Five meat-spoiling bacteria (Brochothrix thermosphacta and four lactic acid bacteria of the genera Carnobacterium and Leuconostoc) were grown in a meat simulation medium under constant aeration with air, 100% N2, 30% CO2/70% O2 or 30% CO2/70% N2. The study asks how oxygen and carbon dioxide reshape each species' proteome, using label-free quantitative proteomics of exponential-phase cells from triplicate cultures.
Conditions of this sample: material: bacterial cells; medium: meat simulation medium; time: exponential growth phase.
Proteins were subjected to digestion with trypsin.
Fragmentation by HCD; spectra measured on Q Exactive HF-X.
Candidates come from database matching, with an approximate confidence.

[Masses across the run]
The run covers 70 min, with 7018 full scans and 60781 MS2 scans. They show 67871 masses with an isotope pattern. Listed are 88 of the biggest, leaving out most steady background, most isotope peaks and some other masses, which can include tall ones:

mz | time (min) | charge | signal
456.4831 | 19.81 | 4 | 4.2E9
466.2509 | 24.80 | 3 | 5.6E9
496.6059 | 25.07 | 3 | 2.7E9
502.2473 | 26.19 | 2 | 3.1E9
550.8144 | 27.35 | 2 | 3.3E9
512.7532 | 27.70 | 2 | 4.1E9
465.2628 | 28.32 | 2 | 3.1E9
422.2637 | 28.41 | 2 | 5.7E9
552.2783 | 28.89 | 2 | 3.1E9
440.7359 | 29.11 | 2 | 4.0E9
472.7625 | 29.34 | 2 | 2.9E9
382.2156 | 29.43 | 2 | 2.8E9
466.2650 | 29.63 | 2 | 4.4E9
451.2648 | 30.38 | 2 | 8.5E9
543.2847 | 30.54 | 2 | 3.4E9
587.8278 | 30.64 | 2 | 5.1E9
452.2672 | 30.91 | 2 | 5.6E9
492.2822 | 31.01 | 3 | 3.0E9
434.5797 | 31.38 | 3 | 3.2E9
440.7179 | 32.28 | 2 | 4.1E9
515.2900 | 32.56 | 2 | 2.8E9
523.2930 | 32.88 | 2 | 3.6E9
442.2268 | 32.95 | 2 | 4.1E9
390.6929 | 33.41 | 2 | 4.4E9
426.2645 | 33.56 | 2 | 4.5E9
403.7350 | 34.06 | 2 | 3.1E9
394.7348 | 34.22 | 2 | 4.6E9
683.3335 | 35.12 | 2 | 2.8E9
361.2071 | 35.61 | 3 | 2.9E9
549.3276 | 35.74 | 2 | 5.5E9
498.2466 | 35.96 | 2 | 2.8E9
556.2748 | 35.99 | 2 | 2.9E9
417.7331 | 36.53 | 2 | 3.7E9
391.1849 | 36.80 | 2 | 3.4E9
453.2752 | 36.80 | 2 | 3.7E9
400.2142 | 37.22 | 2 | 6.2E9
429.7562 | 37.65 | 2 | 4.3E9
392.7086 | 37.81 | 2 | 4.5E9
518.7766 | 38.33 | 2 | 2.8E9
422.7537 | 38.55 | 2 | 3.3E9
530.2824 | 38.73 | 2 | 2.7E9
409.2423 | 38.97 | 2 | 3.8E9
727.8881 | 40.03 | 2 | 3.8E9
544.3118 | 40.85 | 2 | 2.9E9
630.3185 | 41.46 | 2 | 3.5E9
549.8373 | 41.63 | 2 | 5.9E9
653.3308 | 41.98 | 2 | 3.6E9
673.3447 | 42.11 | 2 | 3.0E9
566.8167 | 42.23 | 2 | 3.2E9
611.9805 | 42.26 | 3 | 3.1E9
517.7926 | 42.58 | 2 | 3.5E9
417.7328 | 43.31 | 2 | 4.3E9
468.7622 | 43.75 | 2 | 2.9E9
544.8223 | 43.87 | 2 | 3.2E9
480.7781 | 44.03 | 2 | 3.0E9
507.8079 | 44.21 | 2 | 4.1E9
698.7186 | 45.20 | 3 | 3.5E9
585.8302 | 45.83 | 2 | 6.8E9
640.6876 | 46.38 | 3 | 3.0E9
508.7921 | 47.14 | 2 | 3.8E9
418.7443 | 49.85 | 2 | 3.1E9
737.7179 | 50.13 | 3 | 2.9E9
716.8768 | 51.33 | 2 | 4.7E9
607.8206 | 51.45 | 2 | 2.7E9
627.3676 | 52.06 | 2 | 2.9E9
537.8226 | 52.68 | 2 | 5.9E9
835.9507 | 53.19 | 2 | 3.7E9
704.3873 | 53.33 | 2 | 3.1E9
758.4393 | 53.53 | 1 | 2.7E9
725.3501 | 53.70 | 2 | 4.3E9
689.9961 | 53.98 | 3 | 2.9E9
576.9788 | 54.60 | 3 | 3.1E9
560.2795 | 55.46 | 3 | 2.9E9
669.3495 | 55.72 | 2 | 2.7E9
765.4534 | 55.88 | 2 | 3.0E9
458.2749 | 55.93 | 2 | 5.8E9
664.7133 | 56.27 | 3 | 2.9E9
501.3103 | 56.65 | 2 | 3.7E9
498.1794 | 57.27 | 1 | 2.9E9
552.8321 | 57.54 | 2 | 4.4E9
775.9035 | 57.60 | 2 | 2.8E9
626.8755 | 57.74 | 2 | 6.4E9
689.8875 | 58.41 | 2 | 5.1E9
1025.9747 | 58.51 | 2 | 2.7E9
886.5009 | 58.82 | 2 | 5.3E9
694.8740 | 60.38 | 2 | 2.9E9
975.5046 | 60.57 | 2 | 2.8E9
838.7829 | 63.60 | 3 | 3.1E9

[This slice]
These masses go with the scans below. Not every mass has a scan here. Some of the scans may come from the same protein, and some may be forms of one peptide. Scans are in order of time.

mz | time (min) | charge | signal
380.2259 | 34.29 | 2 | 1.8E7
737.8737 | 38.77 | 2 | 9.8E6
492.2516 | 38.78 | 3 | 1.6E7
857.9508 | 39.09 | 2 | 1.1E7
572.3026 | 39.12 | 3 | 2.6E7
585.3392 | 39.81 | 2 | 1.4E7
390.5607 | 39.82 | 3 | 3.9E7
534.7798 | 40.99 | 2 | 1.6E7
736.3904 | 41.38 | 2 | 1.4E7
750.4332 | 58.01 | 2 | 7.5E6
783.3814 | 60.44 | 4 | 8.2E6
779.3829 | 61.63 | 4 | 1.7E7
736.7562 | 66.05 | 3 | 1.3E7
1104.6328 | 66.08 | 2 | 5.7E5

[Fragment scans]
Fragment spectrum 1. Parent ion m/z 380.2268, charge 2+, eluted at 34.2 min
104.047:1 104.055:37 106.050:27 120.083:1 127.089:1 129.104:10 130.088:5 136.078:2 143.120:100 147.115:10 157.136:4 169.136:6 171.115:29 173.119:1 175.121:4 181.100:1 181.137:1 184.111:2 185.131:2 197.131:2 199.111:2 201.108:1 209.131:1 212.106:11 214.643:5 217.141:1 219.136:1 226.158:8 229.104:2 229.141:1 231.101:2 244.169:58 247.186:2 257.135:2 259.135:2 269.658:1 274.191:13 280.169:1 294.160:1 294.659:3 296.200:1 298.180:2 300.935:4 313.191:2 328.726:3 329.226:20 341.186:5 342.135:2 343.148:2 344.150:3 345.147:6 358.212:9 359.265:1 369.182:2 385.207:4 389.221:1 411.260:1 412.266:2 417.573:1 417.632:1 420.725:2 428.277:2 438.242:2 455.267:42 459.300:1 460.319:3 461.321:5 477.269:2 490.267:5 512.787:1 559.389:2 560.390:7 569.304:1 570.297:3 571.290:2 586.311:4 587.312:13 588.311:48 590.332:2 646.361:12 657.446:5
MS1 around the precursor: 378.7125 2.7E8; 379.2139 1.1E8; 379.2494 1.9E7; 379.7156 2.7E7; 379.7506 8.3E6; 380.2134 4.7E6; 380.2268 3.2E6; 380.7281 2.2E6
Match: LGVTDVR
Reliability: 75%
Alternatives: none
Labelled peaks: 143.120 -> a2; 171.115 -> b2; 175.121 -> y1; 274.191 -> y2; 389.221 -> y3; 490.267 -> y4; 646.361 -> y6

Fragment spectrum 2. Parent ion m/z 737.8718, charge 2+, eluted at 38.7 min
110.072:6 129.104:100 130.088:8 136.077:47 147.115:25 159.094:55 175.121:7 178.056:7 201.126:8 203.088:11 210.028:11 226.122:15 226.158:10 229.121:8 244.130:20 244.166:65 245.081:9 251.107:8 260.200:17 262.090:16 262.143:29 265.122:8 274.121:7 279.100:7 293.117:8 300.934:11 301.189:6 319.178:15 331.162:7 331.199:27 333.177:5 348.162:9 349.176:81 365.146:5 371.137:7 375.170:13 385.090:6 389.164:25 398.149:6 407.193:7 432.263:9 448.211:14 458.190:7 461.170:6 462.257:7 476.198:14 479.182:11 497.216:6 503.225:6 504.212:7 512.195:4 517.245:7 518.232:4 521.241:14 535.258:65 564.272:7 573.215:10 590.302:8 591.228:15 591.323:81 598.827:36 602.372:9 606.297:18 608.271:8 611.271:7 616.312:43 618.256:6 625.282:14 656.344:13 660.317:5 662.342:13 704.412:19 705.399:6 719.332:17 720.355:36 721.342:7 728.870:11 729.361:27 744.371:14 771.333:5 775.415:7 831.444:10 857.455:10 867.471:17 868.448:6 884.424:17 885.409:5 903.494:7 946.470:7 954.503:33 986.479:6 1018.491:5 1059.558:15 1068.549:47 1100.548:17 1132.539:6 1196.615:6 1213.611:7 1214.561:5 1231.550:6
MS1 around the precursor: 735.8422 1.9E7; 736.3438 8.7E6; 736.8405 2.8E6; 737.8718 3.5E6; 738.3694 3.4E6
Match: YDKNSYLPYSPK
Reliability: 99%
Alternatives: none
Labelled peaks: 129.104 -> y1-H2O; 130.088 -> y1-NH3; 136.077 -> Imm-Y; 147.115 -> y1; 226.158 -> y2-H2O; 244.166 -> y2; 251.107 -> a2; 279.100 -> b2; 331.199 -> y3; 348.162 -> PYS internal; 407.193 -> b3; 503.225 -> b4-H2O; 504.212 -> b4-NH3; 521.241 -> b4; 564.272 -> b9-NH3^2; 590.302 -> y10-NH3^2; 591.323 -> y5; 598.827 -> y10^2; 608.271 -> b5; 656.344 -> y11^2; 704.412 -> y6; 728.870 -> precursor-H2O^2; 729.361 -> precursor-NH3^2; 771.333 -> b6; 867.471 -> y7; 884.424 -> b7; 954.503 -> y8; 1068.549 -> y9; 1196.615 -> y10; 1214.561 -> b10-NH3; 1231.550 -> b10
Likely co-fragmented peptide: M[Oxidation]NLNELQPAEGSR, charge 2, m/z 737.86; its peaks: 175.121 -> y1; 262.090 -> b2; 319.178 -> y3; 616.312 -> y6; 744.371 -> y7; 857.455 -> y8; 1100.548 -> y10

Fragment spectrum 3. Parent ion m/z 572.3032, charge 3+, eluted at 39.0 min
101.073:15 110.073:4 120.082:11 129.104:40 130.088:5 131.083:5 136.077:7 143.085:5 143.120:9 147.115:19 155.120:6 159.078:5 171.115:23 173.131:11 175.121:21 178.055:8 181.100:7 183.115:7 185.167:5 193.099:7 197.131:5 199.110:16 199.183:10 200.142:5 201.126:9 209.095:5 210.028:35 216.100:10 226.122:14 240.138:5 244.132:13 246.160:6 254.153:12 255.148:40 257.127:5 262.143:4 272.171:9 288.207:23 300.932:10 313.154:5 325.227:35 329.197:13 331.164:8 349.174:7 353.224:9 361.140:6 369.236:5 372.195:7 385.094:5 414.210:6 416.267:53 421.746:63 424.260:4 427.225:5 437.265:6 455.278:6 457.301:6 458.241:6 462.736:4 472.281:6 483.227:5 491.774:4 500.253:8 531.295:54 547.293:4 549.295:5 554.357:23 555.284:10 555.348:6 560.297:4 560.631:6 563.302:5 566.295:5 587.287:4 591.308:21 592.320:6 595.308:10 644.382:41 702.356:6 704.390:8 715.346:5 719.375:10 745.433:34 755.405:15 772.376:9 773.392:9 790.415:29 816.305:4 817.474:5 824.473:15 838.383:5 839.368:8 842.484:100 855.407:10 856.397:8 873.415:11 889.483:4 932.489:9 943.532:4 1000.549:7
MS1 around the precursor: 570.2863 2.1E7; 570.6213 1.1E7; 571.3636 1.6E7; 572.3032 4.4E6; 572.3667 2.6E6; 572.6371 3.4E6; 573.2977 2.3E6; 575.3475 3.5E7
Match: DKQQSQGTPTLDGLAR
Reliability: 99%
Alternatives: none
Labelled peaks: 101.073 -> Imm-Q; 175.121 -> y1; 226.122 -> b2-H2O; 244.132 -> b2; 246.160 -> y2; 349.174 -> b6-H2O^2; 372.195 -> b3; 416.267 -> y4; 421.746 -> y8^2; 427.225 -> PTLD internal; 483.227 -> b4-NH3; 491.774 -> y10-H2O^2; 500.253 -> b4; 531.295 -> y5; 566.295 -> precursor-H2O^3; 587.287 -> b5; 644.382 -> y6; 715.346 -> b6; 745.433 -> y7; 824.473 -> y8-H2O; 842.484 -> y8; 855.407 -> b8-H2O; 856.397 -> b8-NH3; 873.415 -> b8; 943.532 -> y9; 1000.549 -> y10

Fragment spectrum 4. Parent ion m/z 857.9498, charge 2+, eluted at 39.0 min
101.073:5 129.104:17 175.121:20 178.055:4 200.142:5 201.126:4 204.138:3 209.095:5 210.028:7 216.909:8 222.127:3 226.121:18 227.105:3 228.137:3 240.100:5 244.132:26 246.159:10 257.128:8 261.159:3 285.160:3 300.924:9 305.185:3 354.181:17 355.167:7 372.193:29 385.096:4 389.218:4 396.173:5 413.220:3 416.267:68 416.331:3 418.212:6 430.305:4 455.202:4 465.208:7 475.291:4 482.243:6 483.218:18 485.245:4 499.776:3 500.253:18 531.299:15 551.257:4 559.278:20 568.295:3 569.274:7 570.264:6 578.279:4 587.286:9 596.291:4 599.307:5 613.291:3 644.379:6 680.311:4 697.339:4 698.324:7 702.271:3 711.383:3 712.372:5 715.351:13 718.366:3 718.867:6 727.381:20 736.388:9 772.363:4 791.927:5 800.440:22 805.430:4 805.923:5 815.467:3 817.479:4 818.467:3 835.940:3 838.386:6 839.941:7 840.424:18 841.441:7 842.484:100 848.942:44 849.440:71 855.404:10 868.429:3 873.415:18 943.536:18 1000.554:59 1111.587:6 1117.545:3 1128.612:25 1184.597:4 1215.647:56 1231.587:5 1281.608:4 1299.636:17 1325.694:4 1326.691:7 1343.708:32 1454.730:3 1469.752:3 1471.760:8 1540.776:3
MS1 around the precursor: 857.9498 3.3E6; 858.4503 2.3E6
The same neutral mass as scan 3, at another charge and at about the same time. Shared peaks include that scan's y1, y2, y4, y5, y6, y8, y9 and y10.
Match: DKQQSQGTPTLDGLAR
Reliability: 99%
Alternatives: none
Labelled peaks: 101.073 -> Imm-Q; 175.121 -> y1; 226.121 -> b2-H2O; 227.105 -> b2-NH3; 244.132 -> b2; 246.159 -> y2; 257.128 -> QQ internal; 354.181 -> b3-H2O; 355.167 -> b3-NH3; 372.193 -> b3; 416.267 -> y4; 482.243 -> b4-H2O; 500.253 -> b4; 531.299 -> y5; 569.274 -> b5-H2O; 570.264 -> b5-NH3; 587.286 -> b5; 644.379 -> y6; 697.339 -> b6-H2O; 698.324 -> b6-NH3; 715.351 -> b6; 727.381 -> y14-H2O^2; 736.388 -> y14^2; 772.363 -> b7; 791.927 -> y15-NH3^2; 800.440 -> y15^2; 842.484 -> y8; 848.942 -> precursor-H2O^2; 849.440 -> precursor-NH3^2; 855.404 -> b8-H2O; 873.415 -> b8; 943.536 -> y9; 1000.554 -> y10; 1111.587 -> y11-NH3; 1128.612 -> y11; 1184.597 -> b11; 1215.647 -> y12; 1299.636 -> b12; 1325.694 -> y13-H2O; 1326.691 -> y13-NH3; 1343.708 -> y13; 1454.730 -> y14-NH3; 1469.752 -> b14; 1471.760 -> y14; 1540.776 -> b15

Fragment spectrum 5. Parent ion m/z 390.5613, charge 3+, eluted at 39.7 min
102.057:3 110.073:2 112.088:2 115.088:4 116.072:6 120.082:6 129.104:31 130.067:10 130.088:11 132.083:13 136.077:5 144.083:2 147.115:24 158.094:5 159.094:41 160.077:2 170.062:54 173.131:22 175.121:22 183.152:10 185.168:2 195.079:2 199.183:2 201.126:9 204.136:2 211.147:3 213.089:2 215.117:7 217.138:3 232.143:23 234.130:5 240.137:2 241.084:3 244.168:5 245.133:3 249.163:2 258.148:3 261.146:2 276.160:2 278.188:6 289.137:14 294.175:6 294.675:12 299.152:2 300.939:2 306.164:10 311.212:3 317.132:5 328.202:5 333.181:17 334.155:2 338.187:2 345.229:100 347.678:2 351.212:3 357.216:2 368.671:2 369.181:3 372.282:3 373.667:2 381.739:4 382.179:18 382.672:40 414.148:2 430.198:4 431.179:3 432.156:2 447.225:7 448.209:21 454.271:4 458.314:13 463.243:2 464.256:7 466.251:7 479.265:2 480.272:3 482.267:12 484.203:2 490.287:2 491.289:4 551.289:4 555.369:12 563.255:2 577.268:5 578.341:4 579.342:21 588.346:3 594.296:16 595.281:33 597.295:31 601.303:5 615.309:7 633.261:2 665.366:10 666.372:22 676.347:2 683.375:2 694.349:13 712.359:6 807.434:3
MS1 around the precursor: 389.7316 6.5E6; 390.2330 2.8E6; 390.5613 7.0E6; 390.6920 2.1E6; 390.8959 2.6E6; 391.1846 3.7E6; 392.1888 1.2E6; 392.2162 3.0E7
Match: EEKLDPIIGR
Reliability: 99%
Alternatives: none
Labelled peaks: 102.057 -> a1; 112.088 -> Imm-R-NH3; 158.094 -> y1-NH3; 175.121 -> y1; 215.117 -> y2-NH3; 232.143 -> y2; 241.084 -> b2-H2O; 278.188 -> y5^2; 299.152 -> b5-H2O^2; 328.202 -> y3-NH3; 345.229 -> y3; 347.678 -> b6-H2O^2; 357.216 -> KLD internal; 369.181 -> b3-H2O; 454.271 -> KLDP internal; 458.314 -> y4; 482.267 -> b4-H2O; 555.369 -> y5; 597.295 -> b5-H2O; 615.309 -> b5; 694.349 -> b6-H2O; 712.359 -> b6; 807.434 -> b7-H2O

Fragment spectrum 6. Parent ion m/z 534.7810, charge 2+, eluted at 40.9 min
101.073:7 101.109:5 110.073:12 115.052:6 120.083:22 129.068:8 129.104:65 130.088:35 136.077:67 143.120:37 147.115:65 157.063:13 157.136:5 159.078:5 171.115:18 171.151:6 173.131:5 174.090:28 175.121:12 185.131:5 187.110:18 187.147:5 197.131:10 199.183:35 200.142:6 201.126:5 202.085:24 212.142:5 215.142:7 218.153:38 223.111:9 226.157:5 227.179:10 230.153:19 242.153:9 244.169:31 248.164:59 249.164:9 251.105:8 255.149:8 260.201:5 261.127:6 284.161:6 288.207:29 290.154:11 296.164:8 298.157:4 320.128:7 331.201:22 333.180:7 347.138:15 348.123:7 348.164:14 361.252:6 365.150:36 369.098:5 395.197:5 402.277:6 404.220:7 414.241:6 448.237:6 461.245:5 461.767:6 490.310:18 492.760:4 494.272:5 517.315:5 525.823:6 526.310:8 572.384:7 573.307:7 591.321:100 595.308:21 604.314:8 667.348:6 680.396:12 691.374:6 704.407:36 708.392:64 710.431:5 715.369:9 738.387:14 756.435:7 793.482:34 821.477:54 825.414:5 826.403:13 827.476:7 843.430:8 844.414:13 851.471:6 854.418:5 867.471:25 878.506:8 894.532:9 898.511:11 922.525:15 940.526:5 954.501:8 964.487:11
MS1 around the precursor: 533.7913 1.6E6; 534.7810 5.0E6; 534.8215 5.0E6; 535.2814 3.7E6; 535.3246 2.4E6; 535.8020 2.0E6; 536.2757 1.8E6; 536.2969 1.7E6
Relative to scan 2, this peptide measures about 406.18 Da lighter. Shared peaks include that scan's y1, y2, y3, y5, y6, y7 and y8. Shifted by that mass: that scan's b5 to 202.085 (b2 here), b6 to 365.150 (b3 here).
Match: NSYLPYSPK
Reliability: 99%
Alternatives: none
Labelled peaks: 101.109 -> Imm-K; 129.104 -> y1-H2O; 130.088 -> y1-NH3; 136.077 -> Imm-Y; 147.115 -> y1; 174.090 -> a2; 202.085 -> b2; 226.157 -> y2-H2O; 244.169 -> y2; 296.164 -> y5^2; 331.201 -> y3; 347.138 -> b3-H2O; 348.123 -> b3-NH3; 365.150 -> b3; 461.245 -> SYLP internal; 494.272 -> y4; 573.307 -> y5-H2O; 591.321 -> y5; 704.407 -> y6; 867.471 -> y7; 954.501 -> y8

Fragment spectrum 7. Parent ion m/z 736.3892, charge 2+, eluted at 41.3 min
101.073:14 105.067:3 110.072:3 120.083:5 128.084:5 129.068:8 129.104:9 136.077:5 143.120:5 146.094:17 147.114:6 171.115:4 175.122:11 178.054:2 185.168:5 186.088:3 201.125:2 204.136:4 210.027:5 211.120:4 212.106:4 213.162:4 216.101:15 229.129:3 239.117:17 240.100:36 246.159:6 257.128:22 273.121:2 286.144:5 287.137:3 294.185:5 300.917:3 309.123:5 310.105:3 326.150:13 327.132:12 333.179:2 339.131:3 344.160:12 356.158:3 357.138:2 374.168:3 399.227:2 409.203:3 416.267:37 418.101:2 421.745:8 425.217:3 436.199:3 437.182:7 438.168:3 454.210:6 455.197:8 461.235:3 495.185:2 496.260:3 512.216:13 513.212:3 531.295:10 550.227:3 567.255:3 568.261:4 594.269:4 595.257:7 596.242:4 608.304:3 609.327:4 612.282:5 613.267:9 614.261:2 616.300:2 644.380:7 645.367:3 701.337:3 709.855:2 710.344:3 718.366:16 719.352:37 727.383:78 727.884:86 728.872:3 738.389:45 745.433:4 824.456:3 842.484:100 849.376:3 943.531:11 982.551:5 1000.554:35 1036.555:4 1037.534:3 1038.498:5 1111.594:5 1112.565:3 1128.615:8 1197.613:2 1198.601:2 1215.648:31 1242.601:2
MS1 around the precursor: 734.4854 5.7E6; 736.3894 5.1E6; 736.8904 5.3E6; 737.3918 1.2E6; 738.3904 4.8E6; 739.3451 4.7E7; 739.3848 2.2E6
Against scan 4, this peptide measures about 243.12 Da lighter. Shared peaks include scan 4's y4, y5, y6, y8, y9, y10, y11 and y12. Shifted by that mass: that scan's b4 to 257.128 (b2 here), b5 to 344.160 (b3 here).
Match: QQSQGTPTLDGLAR
Reliability: 99%
Alternatives: none
Labelled peaks: 101.073 -> a1; 143.120 -> GL-CO internal; 171.115 -> GL internal; 175.122 -> y1; 186.088 -> QG internal; 216.101 -> QS internal; 229.129 -> a2; 239.117 -> b2-H2O; 240.100 -> b2-NH3; 246.159 -> y2; 257.128 -> b2; 273.121 -> SQG internal; 286.144 -> LDG internal; 287.137 -> QGT internal; 326.150 -> b3-H2O; 327.132 -> b3-NH3; 344.160 -> b3; 399.227 -> LDGL internal; 416.267 -> y4; 421.745 -> y8^2; 454.210 -> b4-H2O; 455.197 -> b4-NH3; 512.216 -> b5-NH3; 531.295 -> y5; 612.282 -> b6-H2O; 613.267 -> b6-NH3; 644.380 -> y6; 727.383 -> precursor-H2O^2; 727.884 -> precursor-H2O^2 isotope; 745.433 -> y7; 842.484 -> y8; 943.531 -> y9; 982.551 -> y10-H2O; 1000.554 -> y10; 1038.498 -> b10-H2O; 1111.594 -> y11-NH3; 1128.615 -> y11; 1215.648 -> y12

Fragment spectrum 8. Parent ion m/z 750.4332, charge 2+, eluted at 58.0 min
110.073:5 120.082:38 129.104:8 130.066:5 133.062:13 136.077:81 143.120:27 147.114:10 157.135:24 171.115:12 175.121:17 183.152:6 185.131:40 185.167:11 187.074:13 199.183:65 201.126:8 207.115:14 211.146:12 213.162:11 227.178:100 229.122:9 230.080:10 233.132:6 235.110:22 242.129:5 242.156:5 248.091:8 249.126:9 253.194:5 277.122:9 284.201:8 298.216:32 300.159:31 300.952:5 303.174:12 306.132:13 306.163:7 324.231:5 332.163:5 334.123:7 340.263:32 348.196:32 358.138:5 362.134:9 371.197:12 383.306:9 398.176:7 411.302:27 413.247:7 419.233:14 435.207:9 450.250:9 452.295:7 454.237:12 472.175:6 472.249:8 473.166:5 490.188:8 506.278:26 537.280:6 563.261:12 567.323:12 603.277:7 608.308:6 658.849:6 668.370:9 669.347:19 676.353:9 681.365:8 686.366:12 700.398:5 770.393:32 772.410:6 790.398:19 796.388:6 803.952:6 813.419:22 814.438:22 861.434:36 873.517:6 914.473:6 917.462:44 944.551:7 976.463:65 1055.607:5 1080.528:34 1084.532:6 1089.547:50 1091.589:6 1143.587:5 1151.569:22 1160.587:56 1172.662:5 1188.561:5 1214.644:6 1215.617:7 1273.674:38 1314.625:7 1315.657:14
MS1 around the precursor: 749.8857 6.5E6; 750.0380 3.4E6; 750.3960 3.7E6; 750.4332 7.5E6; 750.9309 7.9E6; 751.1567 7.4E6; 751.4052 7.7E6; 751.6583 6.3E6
Match: ILLALDANLQEMR
Reliability: 90%
Alternatives: none
Labelled peaks: 175.121 -> y1; 199.183 -> a2; 227.178 -> b2; 298.216 -> LLA internal; 300.159 -> ALD internal; 306.163 -> y2; 340.263 -> b3; 371.197 -> LQE internal; 383.306 -> a4; 411.302 -> b4; 413.247 -> LALD internal; 435.207 -> y3; 676.353 -> y5; 790.398 -> y6; 861.434 -> y7; 976.463 -> y8; 1089.547 -> y9; 1160.587 -> y10; 1273.674 -> y11
Likely co-fragmented peptide: LAYAYFTYPFSR, charge 2, m/z 749.88; its peaks: 185.131 -> b2; 348.196 -> b3; 419.233 -> b4; 506.278 -> y4; 669.347 -> y5; 770.393 -> y6; 917.462 -> y7; 1080.528 -> y8; 1151.569 -> y9; 1314.625 -> y10

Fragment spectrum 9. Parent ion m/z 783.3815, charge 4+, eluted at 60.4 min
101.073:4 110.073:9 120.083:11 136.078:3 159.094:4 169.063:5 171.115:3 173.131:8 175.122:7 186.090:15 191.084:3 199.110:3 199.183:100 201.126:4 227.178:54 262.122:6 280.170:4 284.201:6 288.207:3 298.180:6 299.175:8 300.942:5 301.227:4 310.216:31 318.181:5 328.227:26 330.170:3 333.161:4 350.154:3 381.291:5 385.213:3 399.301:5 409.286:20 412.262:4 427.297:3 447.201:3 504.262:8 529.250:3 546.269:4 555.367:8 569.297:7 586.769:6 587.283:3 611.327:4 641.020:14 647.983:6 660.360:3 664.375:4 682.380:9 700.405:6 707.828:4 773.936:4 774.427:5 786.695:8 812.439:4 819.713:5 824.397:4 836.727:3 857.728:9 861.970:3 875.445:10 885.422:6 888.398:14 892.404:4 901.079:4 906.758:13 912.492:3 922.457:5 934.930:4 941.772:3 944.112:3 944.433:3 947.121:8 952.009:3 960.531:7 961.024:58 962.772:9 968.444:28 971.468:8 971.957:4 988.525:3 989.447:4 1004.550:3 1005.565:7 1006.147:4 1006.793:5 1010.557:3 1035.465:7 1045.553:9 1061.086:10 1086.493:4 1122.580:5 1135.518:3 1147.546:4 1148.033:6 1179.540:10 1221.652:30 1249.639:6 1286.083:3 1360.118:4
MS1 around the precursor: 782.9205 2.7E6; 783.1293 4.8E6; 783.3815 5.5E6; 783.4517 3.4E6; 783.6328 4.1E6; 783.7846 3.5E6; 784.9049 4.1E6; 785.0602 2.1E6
Match: ILGQFNVADDDIREEIEHFTGYGM[Oxidation]TSR picked at isotope +1
Reliability: 95%
Alternatives: none
Labelled peaks: 101.073 -> Imm-Q; 110.073 -> Imm-H; 120.083 -> Imm-F; 136.078 -> Imm-Y; 175.122 -> y1; 199.183 -> a2; 227.178 -> b2; 284.201 -> b3; 299.175 -> LGQ internal; 333.161 -> GQF internal; 412.262 -> b4; 447.201 -> GQFN internal; 586.769 -> y10^2; 647.983 -> y16^3; 707.828 -> y12^2; 786.695 -> y20^3; 819.713 -> y21^3; 824.397 -> y8-CH4SO; 857.728 -> y22^3; 888.398 -> y8; 906.758 -> y23^3; 968.444 -> y25^3; 971.468 -> y16^2; 1006.147 -> y26^3; 1035.465 -> y9; 1086.493 -> y18^2; 1135.518 -> y19-NH3^2; 1179.540 -> y20^2; 1286.083 -> y22^2

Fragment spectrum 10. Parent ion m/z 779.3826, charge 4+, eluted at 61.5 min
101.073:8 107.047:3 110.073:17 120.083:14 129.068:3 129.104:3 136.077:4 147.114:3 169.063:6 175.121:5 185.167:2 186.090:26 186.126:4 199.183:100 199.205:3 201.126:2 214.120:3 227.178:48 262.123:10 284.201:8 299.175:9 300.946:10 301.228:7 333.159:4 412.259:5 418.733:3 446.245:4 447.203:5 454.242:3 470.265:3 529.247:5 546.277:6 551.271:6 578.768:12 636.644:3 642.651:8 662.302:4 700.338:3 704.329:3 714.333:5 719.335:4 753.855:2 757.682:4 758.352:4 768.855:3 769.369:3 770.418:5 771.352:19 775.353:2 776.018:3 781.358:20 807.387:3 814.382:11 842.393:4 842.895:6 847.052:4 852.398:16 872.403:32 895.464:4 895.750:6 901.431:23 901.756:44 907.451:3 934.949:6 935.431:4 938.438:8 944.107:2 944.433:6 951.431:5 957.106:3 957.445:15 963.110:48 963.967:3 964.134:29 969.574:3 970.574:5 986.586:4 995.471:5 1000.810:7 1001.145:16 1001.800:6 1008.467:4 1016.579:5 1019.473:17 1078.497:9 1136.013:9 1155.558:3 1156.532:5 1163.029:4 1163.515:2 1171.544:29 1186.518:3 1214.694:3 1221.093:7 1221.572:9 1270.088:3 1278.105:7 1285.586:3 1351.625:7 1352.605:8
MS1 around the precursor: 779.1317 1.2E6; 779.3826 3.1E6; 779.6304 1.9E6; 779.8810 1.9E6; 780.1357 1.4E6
Match: ILGQFNVADDDIREEIEHFTGYGMTSR picked at isotope +1
Reliability: 60%
Alternatives: ILGQFNVADDDIREEIEHFTGYGM[Oxidation]TAR picked at isotope +1 (40%)
Different peptides fit this precursor.
Labelled peaks, taking the likeliest candidate: 101.073 -> Imm-Q; 110.073 -> Imm-H; 120.083 -> Imm-F; 136.077 -> Imm-Y; 175.121 -> y1; 186.090 -> GQ internal; 186.126 -> NV-CO internal; 199.183 -> a2; 214.120 -> NV internal; 227.178 -> b2; 262.123 -> FN internal; 284.201 -> b3; 299.175 -> LGQ internal; 333.159 -> GQF internal; 412.259 -> b4; 446.245 -> LGQF internal; 447.203 -> GQFN internal; 551.271 -> y5; 578.768 -> y10^2; 642.651 -> y16^3; 714.333 -> y6; 719.335 -> y18^3; 757.682 -> y19^3; 771.352 -> y7; 781.358 -> y20^3; 814.382 -> y21^3; 852.398 -> y22^3; 872.403 -> y8; 944.107 -> y24^3; 963.110 -> y25^3; 1000.810 -> y26^3; 1001.145 -> y26^3 isotope; 1019.473 -> y9; 1078.497 -> y18^2; 1136.013 -> y19^2; 1156.532 -> y10; 1163.029 -> y20-NH3^2; 1171.544 -> y20^2; 1278.105 -> y22^2; 1285.586 -> y11; 1351.625 -> y23^2

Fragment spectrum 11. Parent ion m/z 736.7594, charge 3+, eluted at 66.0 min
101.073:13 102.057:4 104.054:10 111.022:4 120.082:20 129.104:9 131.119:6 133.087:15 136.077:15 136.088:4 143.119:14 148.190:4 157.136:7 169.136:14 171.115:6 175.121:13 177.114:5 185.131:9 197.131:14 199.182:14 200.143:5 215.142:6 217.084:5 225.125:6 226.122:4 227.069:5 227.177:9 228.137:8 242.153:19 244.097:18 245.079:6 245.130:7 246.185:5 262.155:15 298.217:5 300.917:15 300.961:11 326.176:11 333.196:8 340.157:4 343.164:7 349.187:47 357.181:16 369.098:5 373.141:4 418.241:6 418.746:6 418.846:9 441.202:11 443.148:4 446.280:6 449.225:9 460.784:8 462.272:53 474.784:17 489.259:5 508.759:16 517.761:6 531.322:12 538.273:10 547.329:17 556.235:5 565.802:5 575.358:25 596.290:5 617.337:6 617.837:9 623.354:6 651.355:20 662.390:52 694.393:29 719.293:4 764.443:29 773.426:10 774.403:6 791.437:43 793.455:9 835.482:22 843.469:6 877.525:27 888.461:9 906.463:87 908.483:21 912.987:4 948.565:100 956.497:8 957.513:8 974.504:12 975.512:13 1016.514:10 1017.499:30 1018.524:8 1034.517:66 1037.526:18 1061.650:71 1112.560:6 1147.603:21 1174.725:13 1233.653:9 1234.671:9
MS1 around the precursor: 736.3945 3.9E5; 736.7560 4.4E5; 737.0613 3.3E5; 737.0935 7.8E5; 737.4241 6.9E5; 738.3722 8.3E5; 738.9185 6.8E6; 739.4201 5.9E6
Match: IGTEHILLALLQDESILSSR
Reliability: 99%
Alternatives: none
Labelled peaks: 101.073 -> Imm-Q; 102.057 -> Imm-E; 143.119 -> a2; 157.136 -> LA-CO internal; 171.115 -> b2; 175.121 -> y1; 185.131 -> LA internal; 199.182 -> IL-CO internal; 217.084 -> ES internal; 227.069 -> DE-H2O internal; 227.177 -> IL internal; 242.153 -> LQ internal; 244.097 -> QD internal; 245.079 -> DE internal; 245.130 -> y2-NH3; 262.155 -> y2; 298.217 -> LLA internal; 326.176 -> b6^2; 349.187 -> y3; 357.181 -> LQD internal; 373.141 -> QDE internal; 462.272 -> y4; 474.784 -> b9^2; 508.759 -> y9-H2O^2; 517.761 -> y9^2; 531.322 -> b10^2; 538.273 -> b5; 565.802 -> y10-NH3^2; 575.358 -> y5; 623.354 -> a6; 651.355 -> b6; 662.390 -> y6; 764.443 -> b7; 773.426 -> y7-H2O; 774.403 -> y7-NH3; 791.437 -> y7; 877.525 -> b8; 888.461 -> y8-H2O; 906.463 -> y8; 948.565 -> b9; 1016.514 -> y9-H2O; 1017.499 -> y9-NH3; 1034.517 -> y9; 1061.650 -> b10; 1147.603 -> y10; 1174.725 -> b11

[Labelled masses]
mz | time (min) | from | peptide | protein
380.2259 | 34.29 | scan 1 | LGVTDVR (uncertain) | ATP-dependent Clp protease ATP-binding subunit (A0AB35FZZ1), if the peptide is right
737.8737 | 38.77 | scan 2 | YDKNSYLPYSPK | ATP-dependent Clp protease ATP-binding subunit (A0AB35FZZ1)
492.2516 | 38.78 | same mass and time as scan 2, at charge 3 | YDKNSYLPYSPK | ATP-dependent Clp protease ATP-binding subunit (A0AB35FZZ1)
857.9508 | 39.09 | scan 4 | DKQQSQGTPTLDGLAR | ATP-dependent Clp protease ATP-binding subunit (A0AB35FZZ1)
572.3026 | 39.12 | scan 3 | DKQQSQGTPTLDGLAR | ATP-dependent Clp protease ATP-binding subunit (A0AB35FZZ1)
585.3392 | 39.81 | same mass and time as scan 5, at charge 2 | EEKLDPIIGR | ATP-dependent Clp protease ATP-binding subunit (A0AB35FZZ1)
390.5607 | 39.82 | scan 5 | EEKLDPIIGR | ATP-dependent Clp protease ATP-binding subunit (A0AB35FZZ1)
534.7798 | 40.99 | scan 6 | NSYLPYSPK | ATP-dependent Clp protease ATP-binding subunit (A0AB35FZZ1)
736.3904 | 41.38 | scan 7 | QQSQGTPTLDGLAR | ATP-dependent Clp protease ATP-binding subunit (A0AB35FZZ1)
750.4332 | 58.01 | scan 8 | ILLALDANLQEMR | ATP-dependent Clp protease ATP-binding subunit (A0AB35FZZ1)
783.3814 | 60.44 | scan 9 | ILGQFNVADDDIREEIEHFTGYGM[Oxidation]TSR picked at isotope +1 | ATP-dependent Clp protease ATP-binding subunit (A0AB35FZZ1)
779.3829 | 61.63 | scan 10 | ILGQFNVADDDIREEIEHFTGYGMTSR picked at isotope +1 (uncertain) | ATP-dependent Clp protease ATP-binding subunit (A0AB35FZZ1), if the peptide is right
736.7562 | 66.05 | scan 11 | IGTEHILLALLQDESILSSR | ATP-dependent Clp protease ATP-binding subunit (A0AB35FZZ1)
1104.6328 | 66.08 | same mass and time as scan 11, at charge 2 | IGTEHILLALLQDESILSSR | ATP-dependent Clp protease ATP-binding subunit (A0AB35FZZ1)

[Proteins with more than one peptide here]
- Scans 2, 3, 4, 5, 6, 7, 8, 9 and 11: 8 peptides of ATP-dependent Clp protease ATP-binding subunit (KII88_06655, A0AB35FZZ1). These scans cover residues 48-86, 106-138, 158-173 and 181-190 of its 824 residues. Scans 1 and 10 may belong here too.